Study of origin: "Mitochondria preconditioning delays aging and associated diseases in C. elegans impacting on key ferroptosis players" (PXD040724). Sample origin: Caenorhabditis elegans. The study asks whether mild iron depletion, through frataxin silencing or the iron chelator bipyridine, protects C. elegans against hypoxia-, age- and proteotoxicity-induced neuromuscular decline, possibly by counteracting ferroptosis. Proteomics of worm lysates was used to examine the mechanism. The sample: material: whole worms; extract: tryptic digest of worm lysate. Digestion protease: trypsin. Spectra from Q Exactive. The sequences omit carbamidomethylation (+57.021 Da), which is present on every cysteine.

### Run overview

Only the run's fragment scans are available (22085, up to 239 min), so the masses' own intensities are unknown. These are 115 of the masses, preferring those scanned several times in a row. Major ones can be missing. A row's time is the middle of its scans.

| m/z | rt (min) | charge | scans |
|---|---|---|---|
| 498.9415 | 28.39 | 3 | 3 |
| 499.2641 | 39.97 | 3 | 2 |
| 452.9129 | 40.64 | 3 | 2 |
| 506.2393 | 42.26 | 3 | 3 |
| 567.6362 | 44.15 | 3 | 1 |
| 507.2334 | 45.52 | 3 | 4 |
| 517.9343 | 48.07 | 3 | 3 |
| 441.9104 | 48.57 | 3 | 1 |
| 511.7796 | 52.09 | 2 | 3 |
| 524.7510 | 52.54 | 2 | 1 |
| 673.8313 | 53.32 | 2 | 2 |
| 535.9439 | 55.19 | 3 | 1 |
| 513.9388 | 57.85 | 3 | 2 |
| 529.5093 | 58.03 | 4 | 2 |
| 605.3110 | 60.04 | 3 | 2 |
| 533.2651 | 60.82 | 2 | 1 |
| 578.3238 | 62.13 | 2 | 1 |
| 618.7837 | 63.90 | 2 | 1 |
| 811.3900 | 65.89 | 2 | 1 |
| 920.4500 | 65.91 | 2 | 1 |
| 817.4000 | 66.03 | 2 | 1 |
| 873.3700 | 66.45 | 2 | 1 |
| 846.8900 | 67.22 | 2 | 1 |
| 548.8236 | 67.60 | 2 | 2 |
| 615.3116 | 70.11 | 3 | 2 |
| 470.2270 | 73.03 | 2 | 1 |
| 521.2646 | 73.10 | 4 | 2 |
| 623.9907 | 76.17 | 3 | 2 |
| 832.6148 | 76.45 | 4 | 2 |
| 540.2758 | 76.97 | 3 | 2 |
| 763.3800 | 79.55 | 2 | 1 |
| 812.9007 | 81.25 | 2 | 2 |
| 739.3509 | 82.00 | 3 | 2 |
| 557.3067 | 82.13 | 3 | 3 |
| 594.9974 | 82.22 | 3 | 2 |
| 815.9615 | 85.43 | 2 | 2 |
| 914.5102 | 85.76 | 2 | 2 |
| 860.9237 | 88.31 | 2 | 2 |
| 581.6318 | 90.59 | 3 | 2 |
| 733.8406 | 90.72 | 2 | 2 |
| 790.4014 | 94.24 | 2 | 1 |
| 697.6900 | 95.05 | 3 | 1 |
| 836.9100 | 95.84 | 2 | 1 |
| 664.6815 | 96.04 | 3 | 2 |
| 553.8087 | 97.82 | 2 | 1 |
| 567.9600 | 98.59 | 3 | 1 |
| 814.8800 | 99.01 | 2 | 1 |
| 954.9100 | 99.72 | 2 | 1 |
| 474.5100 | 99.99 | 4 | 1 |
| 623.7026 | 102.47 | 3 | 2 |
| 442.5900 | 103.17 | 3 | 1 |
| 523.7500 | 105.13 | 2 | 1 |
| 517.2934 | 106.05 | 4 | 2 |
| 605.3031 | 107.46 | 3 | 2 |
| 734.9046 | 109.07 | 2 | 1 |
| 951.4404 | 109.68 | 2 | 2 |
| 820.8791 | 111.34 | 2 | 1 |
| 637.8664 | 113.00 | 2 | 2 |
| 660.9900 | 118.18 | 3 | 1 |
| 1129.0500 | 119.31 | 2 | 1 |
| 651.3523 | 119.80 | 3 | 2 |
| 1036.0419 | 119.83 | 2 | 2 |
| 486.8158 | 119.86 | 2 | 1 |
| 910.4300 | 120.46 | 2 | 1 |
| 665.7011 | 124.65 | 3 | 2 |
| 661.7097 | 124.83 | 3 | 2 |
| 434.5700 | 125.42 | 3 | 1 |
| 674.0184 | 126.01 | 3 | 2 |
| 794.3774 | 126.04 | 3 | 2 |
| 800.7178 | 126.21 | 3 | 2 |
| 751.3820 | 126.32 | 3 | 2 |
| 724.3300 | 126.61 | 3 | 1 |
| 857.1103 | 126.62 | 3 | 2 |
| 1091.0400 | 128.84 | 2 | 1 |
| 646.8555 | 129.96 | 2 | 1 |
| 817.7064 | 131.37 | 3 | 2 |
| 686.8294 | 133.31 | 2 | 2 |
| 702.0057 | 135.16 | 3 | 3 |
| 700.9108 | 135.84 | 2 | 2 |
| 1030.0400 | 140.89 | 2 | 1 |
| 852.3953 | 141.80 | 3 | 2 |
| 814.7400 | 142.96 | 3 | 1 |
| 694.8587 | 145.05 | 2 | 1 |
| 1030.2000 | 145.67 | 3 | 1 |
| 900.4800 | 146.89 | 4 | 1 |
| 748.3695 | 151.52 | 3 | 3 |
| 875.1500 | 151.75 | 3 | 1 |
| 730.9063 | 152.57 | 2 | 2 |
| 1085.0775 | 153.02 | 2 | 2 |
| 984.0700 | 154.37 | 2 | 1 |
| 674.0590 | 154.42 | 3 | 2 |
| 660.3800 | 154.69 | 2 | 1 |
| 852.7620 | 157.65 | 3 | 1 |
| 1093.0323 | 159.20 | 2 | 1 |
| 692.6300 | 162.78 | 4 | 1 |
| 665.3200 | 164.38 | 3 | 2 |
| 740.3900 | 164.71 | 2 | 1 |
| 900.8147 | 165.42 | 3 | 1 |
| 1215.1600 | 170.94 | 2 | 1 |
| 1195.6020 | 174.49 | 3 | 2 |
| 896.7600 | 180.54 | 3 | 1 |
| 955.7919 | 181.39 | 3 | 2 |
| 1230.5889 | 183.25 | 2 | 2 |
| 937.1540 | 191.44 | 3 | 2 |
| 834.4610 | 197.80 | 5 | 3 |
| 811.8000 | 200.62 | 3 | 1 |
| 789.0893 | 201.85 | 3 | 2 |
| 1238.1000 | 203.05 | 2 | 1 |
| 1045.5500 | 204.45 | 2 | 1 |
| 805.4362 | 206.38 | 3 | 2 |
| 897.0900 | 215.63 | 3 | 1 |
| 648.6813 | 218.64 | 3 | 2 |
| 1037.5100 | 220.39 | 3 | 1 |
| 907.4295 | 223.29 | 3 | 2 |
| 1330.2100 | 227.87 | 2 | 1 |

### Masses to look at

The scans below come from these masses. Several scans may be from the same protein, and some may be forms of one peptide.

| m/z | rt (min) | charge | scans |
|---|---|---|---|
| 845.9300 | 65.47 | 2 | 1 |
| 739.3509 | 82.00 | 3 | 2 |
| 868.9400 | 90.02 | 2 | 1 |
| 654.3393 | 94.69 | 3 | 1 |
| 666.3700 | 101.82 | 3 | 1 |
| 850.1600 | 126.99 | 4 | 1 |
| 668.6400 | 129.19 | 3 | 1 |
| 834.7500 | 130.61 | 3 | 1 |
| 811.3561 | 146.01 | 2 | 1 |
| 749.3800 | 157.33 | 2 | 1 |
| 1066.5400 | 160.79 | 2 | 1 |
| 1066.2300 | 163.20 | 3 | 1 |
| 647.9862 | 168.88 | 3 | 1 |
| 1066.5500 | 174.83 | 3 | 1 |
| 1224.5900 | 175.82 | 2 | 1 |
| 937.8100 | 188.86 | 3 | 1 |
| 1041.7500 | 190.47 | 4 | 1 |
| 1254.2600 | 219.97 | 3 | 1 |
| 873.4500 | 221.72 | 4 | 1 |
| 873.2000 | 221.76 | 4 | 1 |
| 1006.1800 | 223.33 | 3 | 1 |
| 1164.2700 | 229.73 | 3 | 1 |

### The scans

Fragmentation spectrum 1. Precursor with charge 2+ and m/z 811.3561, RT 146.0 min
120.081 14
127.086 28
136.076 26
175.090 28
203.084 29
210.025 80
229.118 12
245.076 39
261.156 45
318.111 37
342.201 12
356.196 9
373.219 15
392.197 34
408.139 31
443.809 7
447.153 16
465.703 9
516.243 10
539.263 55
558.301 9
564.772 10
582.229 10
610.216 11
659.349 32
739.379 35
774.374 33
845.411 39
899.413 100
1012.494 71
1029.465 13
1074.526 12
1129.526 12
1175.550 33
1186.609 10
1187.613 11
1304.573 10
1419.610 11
Leading candidate: AMDEYICSIFMGGK, probability 99%
What each peak is:
120.081,immonium F
136.076,immonium Y
175.090,a2
203.084,b2
245.076,DE internal
261.156,y3
318.111,b3
392.197,y4
408.139,DEY internal
447.153,b4
539.263,y5
610.216,b5
739.379,y7
899.413,y8
1012.494,y9
1175.550,y10

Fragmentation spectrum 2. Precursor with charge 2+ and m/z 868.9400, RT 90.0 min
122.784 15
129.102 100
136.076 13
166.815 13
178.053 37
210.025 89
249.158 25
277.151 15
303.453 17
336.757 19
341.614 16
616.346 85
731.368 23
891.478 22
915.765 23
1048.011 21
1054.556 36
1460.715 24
Leading candidate: IYKDYYFQPQMIK, probability 90%
What each peak is:
129.102,y1-18
136.076,immonium Y
249.158,a2
277.151,b2
616.346,y5
891.478,y7
1054.556,y8
1460.715,y11

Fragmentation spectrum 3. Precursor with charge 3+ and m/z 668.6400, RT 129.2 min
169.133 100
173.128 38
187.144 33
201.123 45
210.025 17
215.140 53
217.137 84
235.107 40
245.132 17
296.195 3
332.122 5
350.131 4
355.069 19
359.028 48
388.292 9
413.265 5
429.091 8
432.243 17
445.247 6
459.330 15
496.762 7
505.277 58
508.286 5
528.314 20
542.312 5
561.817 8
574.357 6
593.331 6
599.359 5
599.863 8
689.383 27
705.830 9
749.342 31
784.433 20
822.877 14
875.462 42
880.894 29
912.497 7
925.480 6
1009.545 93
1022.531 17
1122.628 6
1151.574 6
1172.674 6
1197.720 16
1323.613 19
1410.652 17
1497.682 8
Leading candidate: LMDFSSGDEFWDDAKLK, probability 99%
What each peak is:
217.137,a2
245.132,b2
388.292,y3
459.330,y4
574.357,y5
689.383,y6
705.830,y12^2
749.342,y13^2
822.877,y14^2
875.462,y7
1022.531,y8
1151.574,y9
1323.613,y11
1410.652,y12
1497.682,y13
Probable co-eluting peptide: TLLPQYLGLYR (2+), giving b2 215.140, y4 508.286, y6 784.433, y7 912.497, y8 1009.545, y9 1122.628

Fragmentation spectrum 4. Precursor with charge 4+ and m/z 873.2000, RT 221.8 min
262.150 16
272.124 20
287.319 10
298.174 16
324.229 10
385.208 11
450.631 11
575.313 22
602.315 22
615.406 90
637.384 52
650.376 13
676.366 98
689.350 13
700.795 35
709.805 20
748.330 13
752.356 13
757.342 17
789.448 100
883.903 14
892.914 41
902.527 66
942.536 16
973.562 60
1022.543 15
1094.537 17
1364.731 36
Leading candidate: QTFVVHNTCEDSLLASPLIYDLAILTELASR, probability 90%
What each peak is:
262.150,y2
298.174,SPL internal
324.229,PLI internal
575.313,b5
602.315,PLIYD internal
676.366,y6
700.795,b12-18^2
709.805,b12^2
757.342,b13-18^2
789.448,y7
892.914,b16-18^2
902.527,y8
973.562,y9
1364.731,y12

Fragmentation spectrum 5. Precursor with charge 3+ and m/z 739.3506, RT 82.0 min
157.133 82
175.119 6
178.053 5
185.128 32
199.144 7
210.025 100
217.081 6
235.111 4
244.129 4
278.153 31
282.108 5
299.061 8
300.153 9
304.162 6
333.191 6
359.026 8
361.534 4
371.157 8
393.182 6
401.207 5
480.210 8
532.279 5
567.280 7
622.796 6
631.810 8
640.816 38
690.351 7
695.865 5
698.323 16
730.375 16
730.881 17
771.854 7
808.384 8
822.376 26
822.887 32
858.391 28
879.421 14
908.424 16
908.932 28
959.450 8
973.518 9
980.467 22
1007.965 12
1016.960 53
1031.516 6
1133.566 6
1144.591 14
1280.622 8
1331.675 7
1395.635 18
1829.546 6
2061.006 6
Leading candidate: ALDTTATFGDDKTATNISDMK, probability 99%
What each peak is:
157.133,a2
185.128,b2
278.153,y2
300.153,b3
393.182,y3
401.207,b4
480.210,y4
698.323,y13^2
771.854,y14^2
808.384,y7
822.376,y15^2
879.421,y8
908.424,y17^2
908.932,y17^2+i
980.467,y9
1395.635,y13

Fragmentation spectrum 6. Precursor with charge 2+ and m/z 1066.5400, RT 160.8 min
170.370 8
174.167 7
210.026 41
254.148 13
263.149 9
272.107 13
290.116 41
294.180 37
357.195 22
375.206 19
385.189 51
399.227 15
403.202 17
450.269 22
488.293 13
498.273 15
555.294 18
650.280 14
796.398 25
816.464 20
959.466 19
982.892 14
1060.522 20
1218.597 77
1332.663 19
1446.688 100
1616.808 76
Leading candidate: MGTIIGIDLGTTYSCVGVFK, probability 99%
What each peak is:
272.107,b3-18
290.116,b3
294.180,y2
375.206,a4
385.189,b4-18
403.202,b4
450.269,y4
498.273,b5-18
555.294,b6-18
796.398,y7
959.466,y8
1060.522,y9
1218.597,y11
1446.688,y13
1616.808,y15

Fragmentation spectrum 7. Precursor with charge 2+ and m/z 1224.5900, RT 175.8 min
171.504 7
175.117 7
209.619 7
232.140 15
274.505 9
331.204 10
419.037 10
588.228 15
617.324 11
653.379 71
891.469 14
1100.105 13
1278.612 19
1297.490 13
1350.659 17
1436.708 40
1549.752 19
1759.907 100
Leading candidate: TNEGWTPLLSASNWANFEVVGR, probability 90%
What each peak is:
175.117,y1
232.140,y2
331.204,y3
588.228,b5
891.469,y8
1278.612,y11
1436.708,y13
1549.752,y14
1759.907,y16

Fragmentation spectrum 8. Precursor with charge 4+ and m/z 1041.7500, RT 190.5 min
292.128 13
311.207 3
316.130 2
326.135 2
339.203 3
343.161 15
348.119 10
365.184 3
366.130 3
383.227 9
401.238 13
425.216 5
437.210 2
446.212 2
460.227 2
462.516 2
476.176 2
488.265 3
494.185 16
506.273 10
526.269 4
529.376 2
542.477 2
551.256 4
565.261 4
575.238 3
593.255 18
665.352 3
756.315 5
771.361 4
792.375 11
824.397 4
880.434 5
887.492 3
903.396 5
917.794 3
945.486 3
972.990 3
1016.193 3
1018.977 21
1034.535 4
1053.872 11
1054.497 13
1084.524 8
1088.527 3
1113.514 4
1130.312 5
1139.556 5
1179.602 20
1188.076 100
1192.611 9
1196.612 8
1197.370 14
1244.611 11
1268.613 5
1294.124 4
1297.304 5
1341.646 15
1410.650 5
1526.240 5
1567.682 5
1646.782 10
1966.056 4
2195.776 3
Leading candidate: DSYQVYFPLMTTMVLPGIAPMLQHSNVTEEYKDSMK, probability 90%
What each peak is:
292.128,YQ internal
339.203,PGIA internal
348.119,b3-18
365.184,y3
366.130,b3
476.176,b4-18
494.185,b4
565.261,a5
575.238,b5-18
593.255,b5
756.315,b6
771.361,y6
792.375,y21^3
903.396,b7
1018.977,y17^2
1054.497,y18^2
1113.514,b9
1139.556,y20^2
1188.076,y21^2
1244.611,y22^2
1294.124,y23^2
1526.240,y27^2
1567.682,y13

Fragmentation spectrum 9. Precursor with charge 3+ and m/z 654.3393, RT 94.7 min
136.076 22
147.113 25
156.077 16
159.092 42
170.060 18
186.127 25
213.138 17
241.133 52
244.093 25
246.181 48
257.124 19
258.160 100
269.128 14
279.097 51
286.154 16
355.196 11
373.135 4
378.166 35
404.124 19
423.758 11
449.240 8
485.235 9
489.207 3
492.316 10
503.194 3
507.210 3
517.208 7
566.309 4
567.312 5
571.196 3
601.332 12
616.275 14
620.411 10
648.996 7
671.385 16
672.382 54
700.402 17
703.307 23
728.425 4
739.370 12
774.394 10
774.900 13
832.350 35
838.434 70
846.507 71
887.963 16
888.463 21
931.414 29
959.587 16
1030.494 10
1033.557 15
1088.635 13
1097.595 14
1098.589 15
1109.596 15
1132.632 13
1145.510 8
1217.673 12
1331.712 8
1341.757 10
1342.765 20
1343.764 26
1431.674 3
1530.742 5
Leading candidate: WVGASENEELPEKFVVK, probability 99%
What each peak is:
147.113,y1
159.092,immonium W
246.181,y2
258.160,a2
286.154,b2
355.196,PEK internal
373.135,ENE internal
423.758,y7^2
492.316,y4
601.332,PEKFV internal
620.411,y5
700.402,PEKFVV internal
774.394,y13^2
774.900,y13^2+i
838.434,y15^2
846.507,y7
887.963,y16^2
888.463,y16^2+i
959.587,y8
1088.635,y9
1217.673,y10
1331.712,y11

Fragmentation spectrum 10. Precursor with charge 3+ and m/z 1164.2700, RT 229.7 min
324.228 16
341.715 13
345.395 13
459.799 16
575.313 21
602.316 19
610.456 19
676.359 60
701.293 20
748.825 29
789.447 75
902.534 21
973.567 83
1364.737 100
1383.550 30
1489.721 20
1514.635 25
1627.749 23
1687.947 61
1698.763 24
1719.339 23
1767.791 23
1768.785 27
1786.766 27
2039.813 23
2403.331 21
Leading candidate: QTFVVHNTCEDSLLASPLIYDLAILTELASR isolated at M+1, probability 55%; or QTFVVHN[Deamidated]TCEDSLLASPLIYDLAILTELASR, probability 30%; or something unlisted, probability 15%
What each peak is (top candidate):
324.228,PLI internal
575.313,b5
602.316,PLIYD internal
676.359,y6
701.293,b12-17^2
789.447,y7
902.534,y8
973.567,y9
1364.737,y12
1514.635,b13-17
1627.749,b14-17
1687.947,y15
1698.763,b15-17
2403.331,y22

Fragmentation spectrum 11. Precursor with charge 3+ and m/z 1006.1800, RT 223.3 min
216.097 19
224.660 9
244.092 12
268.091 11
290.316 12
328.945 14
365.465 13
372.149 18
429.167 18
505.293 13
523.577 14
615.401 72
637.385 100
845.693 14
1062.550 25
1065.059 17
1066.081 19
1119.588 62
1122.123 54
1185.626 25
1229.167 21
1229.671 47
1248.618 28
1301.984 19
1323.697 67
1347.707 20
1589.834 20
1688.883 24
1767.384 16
Leading candidate: NEQGMSQLDVIIVELVEGSDEILKETK, probability 90%
What each peak is:
216.097,a2
244.092,b2
372.149,b3
429.167,b4
505.293,y4
1062.550,y9
1065.059,y19^2
1119.588,y10
1185.626,y21^2
1229.167,y22^2
1229.671,y22^2+i
1248.618,y11
1347.707,y12
1589.834,y14
1688.883,y15

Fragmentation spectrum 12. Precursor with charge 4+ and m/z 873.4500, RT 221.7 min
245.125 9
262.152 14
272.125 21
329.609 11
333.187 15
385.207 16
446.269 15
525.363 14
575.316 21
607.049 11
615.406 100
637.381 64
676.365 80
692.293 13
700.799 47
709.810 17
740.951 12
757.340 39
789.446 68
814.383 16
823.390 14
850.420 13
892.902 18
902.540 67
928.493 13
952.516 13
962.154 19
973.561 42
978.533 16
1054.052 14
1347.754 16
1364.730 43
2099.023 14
Leading candidate: QTFVVHNTCEDSLLASPLIYDLAILTELASR isolated at M+1, probability 45%; or QTFVVHN[Deamidated]TCEDSLLASPLIYDLAILTELASR, probability 40%; or something unlisted, probability 15%
What each peak is (top candidate):
245.125,y2-17
262.152,y2
333.187,y3
446.269,y4
575.316,b5
676.365,y6
700.799,b12-18^2
709.810,b12^2
757.340,b13-18^2
789.446,y7
814.383,b14-17^2
892.902,b16-18^2
902.540,y8
973.561,y9
1364.730,y12

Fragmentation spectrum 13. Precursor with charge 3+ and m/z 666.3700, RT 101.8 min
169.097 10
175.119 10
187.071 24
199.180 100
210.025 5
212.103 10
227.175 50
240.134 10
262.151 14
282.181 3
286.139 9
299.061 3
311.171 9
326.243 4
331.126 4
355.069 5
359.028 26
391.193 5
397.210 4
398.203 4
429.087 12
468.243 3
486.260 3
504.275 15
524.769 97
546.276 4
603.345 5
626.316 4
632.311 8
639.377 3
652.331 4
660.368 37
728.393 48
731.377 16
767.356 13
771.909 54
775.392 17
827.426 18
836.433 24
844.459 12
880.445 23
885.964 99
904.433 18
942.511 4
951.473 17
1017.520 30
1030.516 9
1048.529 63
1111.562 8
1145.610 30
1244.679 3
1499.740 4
Leading candidate: LIVESPNVKLEDGVLESR, probability 99%
What each peak is:
175.119,y1
199.180,a2
212.103,PN internal
227.175,b2
262.151,y2
311.171,PNV internal
326.243,b3
391.193,y3
398.203,SPNV internal
486.260,y4-18
504.275,y4
603.345,y5
639.377,b6
660.368,y6
728.393,y13^2
771.909,y14^2
775.392,y7
827.426,y15-18^2
836.433,y15^2
885.964,y16^2
904.433,y8
942.511,y17^2
1017.520,y9
1145.610,y10
1244.679,y11

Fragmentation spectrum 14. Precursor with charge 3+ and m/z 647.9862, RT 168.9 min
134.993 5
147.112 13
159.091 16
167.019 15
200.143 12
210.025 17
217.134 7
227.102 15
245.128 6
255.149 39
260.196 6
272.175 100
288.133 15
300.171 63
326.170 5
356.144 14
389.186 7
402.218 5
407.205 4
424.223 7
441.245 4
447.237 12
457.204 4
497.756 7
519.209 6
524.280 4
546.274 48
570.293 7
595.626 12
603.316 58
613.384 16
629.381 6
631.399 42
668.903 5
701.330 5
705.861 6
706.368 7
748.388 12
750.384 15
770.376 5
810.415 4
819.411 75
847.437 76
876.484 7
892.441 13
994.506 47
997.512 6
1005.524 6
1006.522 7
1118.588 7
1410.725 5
Leading candidate: ASFPEEYLEKVEEMLK, probability 90%
What each peak is:
147.112,y1
260.196,y2
288.133,b3-18
546.274,y13^3
705.861,y11^2
706.368,y11^2+i
748.388,y6
770.376,y12^2
876.484,y7
892.441,y14^2
1005.524,y8
1006.522,y8+i
1410.725,y11
Probable co-eluting peptide: WLFPFPVEMK (2+), giving b2 300.171, b3 447.237, y5 603.316, y6 750.384, y7 847.437, y8 994.506

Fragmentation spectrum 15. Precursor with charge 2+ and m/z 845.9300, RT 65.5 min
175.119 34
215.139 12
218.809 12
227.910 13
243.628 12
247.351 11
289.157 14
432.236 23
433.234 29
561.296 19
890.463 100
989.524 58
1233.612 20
Leading candidate: LTDEDKVSIESAVER, probability 90%
What each peak is:
175.119,y1
215.139,b2
561.296,y5
890.463,y8
989.524,y9

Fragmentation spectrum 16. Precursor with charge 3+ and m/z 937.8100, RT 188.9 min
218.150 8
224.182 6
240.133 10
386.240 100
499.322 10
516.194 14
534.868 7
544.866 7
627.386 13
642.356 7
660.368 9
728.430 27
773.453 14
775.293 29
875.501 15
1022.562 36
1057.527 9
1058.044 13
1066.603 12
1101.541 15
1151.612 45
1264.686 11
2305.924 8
Leading candidate: LVTALAGFPSDTDMQIEFFTQLPAAK, probability 90%
What each peak is:
218.150,y2
240.133,PAA internal
386.240,y4
499.322,y5
516.194,PSDTD internal
627.386,y6
728.430,y7
773.453,b8
875.501,y8
1022.562,y9
1151.612,y10
1264.686,y11

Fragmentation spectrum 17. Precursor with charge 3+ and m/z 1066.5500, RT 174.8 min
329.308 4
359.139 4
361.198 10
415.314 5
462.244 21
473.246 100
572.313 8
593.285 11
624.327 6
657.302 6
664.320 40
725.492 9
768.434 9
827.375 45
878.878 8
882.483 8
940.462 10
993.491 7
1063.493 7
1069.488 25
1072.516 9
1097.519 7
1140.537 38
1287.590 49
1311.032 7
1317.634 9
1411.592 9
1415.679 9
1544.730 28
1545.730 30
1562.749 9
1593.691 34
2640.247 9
Leading candidate: KTGLLLVGLGGNN[Deamidated]GSTAVGSIFANQYAMTWR, probability 65%; or KTGLLLVGLGGN[Deamidated]NGSTAVGSIFANQYAMTWR, probability 15%; or KTGLLLVGLGGNNGSTAVGSIFANQYAMTWR isolated at M+1, probability 10%
What each peak is (top candidate):
361.198,y2
462.244,y3
593.285,y4
664.320,y5
725.492,b7
1069.488,y8
1287.590,y10
1544.730,y13
1545.730,y13+i

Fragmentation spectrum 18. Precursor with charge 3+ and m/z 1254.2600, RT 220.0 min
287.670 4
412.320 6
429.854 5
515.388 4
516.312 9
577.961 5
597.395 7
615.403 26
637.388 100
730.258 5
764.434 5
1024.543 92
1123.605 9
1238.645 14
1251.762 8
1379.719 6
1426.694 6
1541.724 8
Leading candidate: EKADFLLEEYYNTFVNELDGMDVPYTFQQLK isolated at M+1, probability 25%; or EKADFLLEEYYN[Deamidated]TFVNELDGMDVPYTFQQLK, probability 15%; or EKADFLLEEYYNTFVN[Deamidated]ELDGMDVPYTFQQLK, probability 15%; or something unlisted, probability 45%
What each peak is (top candidate):
516.312,y4
764.434,y6
1024.543,y8
1123.605,y9
1238.645,y10
1426.694,y12
1541.724,y13

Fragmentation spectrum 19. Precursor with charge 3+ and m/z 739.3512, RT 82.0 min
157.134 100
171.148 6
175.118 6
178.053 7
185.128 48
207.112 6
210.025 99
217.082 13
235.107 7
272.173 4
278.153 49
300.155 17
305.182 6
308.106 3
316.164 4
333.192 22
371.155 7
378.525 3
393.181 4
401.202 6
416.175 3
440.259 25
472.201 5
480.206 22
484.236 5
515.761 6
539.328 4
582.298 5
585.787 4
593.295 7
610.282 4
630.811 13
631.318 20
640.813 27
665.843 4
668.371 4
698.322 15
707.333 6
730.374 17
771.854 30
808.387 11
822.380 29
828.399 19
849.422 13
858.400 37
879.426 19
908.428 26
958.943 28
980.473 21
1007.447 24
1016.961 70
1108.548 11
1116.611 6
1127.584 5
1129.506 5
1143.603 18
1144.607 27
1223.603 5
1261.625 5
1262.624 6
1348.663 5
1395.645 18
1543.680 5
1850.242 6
The same precursor as scan 5 and at about the same time. The peaks in common include that scan's y7, y8, y9, y13, y13^2, y14^2, y15^2 and y17^2.
Leading candidate: ALDTTATFGDDKTATNISDMK, probability 99%
What each peak is:
157.134,a2
185.128,b2
217.082,DT internal
278.153,y2
300.155,b3
393.181,y3
401.202,b4
416.175,GDDK internal
480.206,y4
484.236,b5-18
593.295,y5
610.282,b12-17^2
698.322,y13^2
707.333,y6
771.854,y14^2
808.387,y7
822.380,y15^2
879.426,y8
908.428,y17^2
958.943,y18^2
980.473,y9
1007.447,y19-18^2
1108.548,y10
1223.603,y11
1395.645,y13
Probable co-eluting peptide: AYNDWCEVPAPR (2+), giving y1 175.118, b2 235.107, y2 272.173, y4 440.259, y5 539.328, y6 668.371, y7 828.399, y9 1129.506

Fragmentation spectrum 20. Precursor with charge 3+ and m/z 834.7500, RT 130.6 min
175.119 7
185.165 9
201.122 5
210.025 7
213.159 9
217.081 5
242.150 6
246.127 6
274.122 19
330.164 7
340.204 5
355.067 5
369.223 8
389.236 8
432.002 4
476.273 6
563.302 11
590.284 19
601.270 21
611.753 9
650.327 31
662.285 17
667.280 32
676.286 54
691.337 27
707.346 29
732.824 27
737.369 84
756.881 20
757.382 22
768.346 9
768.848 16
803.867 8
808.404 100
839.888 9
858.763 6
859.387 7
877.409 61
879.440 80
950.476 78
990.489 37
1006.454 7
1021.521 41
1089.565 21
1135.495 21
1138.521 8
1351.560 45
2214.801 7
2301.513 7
Leading candidate: FKQEHELECVIVLWTANTER, probability 90%
What each peak is:
175.119,y1
590.284,y5
601.270,b9^2
691.337,y6
707.346,b11^2
756.881,b12^2
757.382,b12^2+i
877.409,y7
990.489,y8
1089.565,y9

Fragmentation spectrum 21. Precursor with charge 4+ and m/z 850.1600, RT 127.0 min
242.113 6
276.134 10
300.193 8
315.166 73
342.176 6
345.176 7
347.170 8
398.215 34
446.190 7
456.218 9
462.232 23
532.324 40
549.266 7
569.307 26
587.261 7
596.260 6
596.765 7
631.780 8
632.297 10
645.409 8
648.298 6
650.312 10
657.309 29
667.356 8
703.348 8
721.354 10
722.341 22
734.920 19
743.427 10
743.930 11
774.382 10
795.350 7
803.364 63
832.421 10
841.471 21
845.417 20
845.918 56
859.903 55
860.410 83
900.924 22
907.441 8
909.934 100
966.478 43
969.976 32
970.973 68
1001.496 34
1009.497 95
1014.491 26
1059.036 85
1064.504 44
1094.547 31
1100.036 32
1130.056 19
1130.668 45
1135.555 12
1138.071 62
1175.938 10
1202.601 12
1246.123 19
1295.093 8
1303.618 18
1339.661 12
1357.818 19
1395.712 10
Leading candidate: SQVFSTAADSQ[Deamidated]SAVSIVIYEGERPMVMDNHK, probability 50%; or SQVFSTAADSQSAVSIVIYEGERPMVMDNHK isolated at M+1, probability 45%
What each peak is (top candidate):
300.193,VSI internal
315.166,b3
345.176,SAVS internal
398.215,y3
462.232,b4
549.266,b5
632.297,b6-18
648.298,y11-18^2
650.312,b6
657.309,y11^2
703.348,b7-18
721.354,b7
774.382,b8-18
803.364,y13^2
859.903,y14^2
860.410,y14^2+i
900.924,y15-17^2
1009.497,y17^2
1059.036,y18^2
1094.547,y19^2
1138.071,y20^2
1202.601,y21^2
1246.123,y22^2
1295.093,y23-17^2
1303.618,y23^2

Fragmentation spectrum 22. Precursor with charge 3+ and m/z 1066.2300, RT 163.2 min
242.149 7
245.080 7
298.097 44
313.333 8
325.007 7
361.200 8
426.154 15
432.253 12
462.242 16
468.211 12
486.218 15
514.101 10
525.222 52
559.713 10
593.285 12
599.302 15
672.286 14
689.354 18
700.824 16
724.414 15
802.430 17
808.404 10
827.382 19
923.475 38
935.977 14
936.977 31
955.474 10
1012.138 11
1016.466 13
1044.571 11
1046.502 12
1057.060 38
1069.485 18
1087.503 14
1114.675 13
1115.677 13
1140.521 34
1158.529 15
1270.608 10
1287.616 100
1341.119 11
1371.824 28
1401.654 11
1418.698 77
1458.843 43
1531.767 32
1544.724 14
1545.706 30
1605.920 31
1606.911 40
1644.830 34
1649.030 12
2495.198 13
Leading candidate: KTGLLLVGLGGNNGSTAVGSIFANQYAMTWR, probability 90%
What each peak is:
361.200,y2
462.242,y3
593.285,y4
827.382,y6
1069.485,y8
1140.521,y9
1544.724,y13

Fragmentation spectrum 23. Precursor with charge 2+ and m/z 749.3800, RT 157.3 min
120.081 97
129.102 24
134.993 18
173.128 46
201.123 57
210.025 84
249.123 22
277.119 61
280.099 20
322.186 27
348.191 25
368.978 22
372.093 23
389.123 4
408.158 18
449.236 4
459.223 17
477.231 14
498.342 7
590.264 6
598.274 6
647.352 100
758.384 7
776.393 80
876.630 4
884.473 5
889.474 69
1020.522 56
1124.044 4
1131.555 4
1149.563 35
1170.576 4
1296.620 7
Leading candidate: SLFEMIEPVEFR isolated at M+1, probability 99%
What each peak is:
120.081,immonium F
173.128,a2
201.123,b2
249.123,FE-28 internal
277.119,FE internal
322.186,y2
348.191,b3
408.158,FEM internal
449.236,a4
459.223,b4-18
477.231,b4
590.264,b5-18
647.352,y5
758.384,y6-18
776.393,y6
889.474,y7
1020.522,y8
1131.555,y9-18
1149.563,y9
1296.620,y10

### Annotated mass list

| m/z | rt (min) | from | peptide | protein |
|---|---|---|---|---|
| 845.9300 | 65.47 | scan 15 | LTDEDKVSIESAVER | hsp-4 |
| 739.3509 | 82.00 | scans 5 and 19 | ALDTTATFGDDKTATNISDMK | CHK kinase-like domain-containing protein (Q20974) |
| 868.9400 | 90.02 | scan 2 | IYKDYYFQPQMIK | CHK kinase-like domain-containing protein (Q20974) |
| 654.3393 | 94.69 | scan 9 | WVGASENEELPEKFVVK | CHK kinase-like domain-containing protein (Q20974) |
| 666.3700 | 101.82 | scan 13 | LIVESPNVKLEDGVLESR | inos-1 |
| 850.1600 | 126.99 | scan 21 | SQVFSTAADSQ[Deamidated]SAVSIVIYEGERPMVMDNHK (uncertain) | hsp-4 |
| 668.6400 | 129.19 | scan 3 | LMDFSSGDEFWDDAKLK | CHK kinase-like domain-containing protein (Q20974) |
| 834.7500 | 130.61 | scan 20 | FKQEHELECVIVLWTANTER | inos-1 |
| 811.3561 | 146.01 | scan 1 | AMDEYICSIFMGGK | inos-1 |
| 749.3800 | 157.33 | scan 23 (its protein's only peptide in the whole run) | SLFEMIEPVEFR isolated at M+1 | Cytidyltransferase-like domain-containing protein (Q9BL56) (rests on one peptide) |
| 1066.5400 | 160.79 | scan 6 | MGTIIGIDLGTTYSCVGVFK | hsp-4 |
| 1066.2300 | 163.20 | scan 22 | KTGLLLVGLGGNNGSTAVGSIFANQYAMTWR | inos-1 |
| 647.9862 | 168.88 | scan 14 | ASFPEEYLEKVEEMLK | CHK kinase-like domain-containing protein (Q20974) |
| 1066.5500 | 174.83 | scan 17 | KTGLLLVGLGGNN[Deamidated]GSTAVGSIFANQYAMTWR (uncertain) | inos-1 |
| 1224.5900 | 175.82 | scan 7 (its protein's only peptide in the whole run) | TNEGWTPLLSASNWANFEVVGR | ANK_REP_REGION domain-containing protein (Q95QI6) (rests on one peptide) |
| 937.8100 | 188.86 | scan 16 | LVTALAGFPSDTDMQIEFFTQLPAAK | inos-1 |
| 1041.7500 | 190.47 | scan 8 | DSYQVYFPLMTTMVLPGIAPMLQHSNVTEEYKDSMK | CHK kinase-like domain-containing protein (Q20974) |
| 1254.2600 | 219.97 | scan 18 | EKADFLLEEYYNTFVNELDGMDVPYTFQQLK isolated at M+1 (only a guess) | CHK kinase-like domain-containing protein (Q20974), if the peptide is right |
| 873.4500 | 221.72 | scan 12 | QTFVVHNTCEDSLLASPLIYDLAILTELASR isolated at M+1 (uncertain) | inos-1 |
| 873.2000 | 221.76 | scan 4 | QTFVVHNTCEDSLLASPLIYDLAILTELASR | inos-1 |
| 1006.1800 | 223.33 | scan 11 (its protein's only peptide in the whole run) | NEQGMSQLDVIIVELVEGSDEILKETK | Cytidyltransferase-like domain-containing protein (Q9BL56) (rests on one peptide) |
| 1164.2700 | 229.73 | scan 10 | QTFVVHNTCEDSLLASPLIYDLAILTELASR isolated at M+1 (uncertain) | inos-1 |

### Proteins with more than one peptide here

- Scans 1, 4, 10, 12, 13, 16, 17, 20 and 22: 6 peptides of Inositol-3-phosphate synthase (inos-1, G5ED01). These scans cover residues 13-30, 64-94, 222-241, 404-448 and 496-521 of its 525 residues.
- Scans 2, 3, 5, 8, 9, 14 and 19: 6 peptides of CHK kinase-like domain-containing protein (CELE_F58B4.5, Q20974). These scans cover residues 27-47, 60-76, 89-105, 229-257 and 357-392 of its 423 residues. Scan 18 may belong here too.
- Scans 6, 15 and 21: 3 peptides of Endoplasmic reticulum chaperone BiP homolog (hsp-4, P20163). These scans cover residues 29-48, 450-480 and 588-602 of its 657 residues.
- Scans 11 and 23: 2 peptides of Cytidyltransferase-like domain-containing protein (CELE_Y65B4A.8, Q9BL56). These scans cover residues 144-155 and 211-237 of its 461 residues.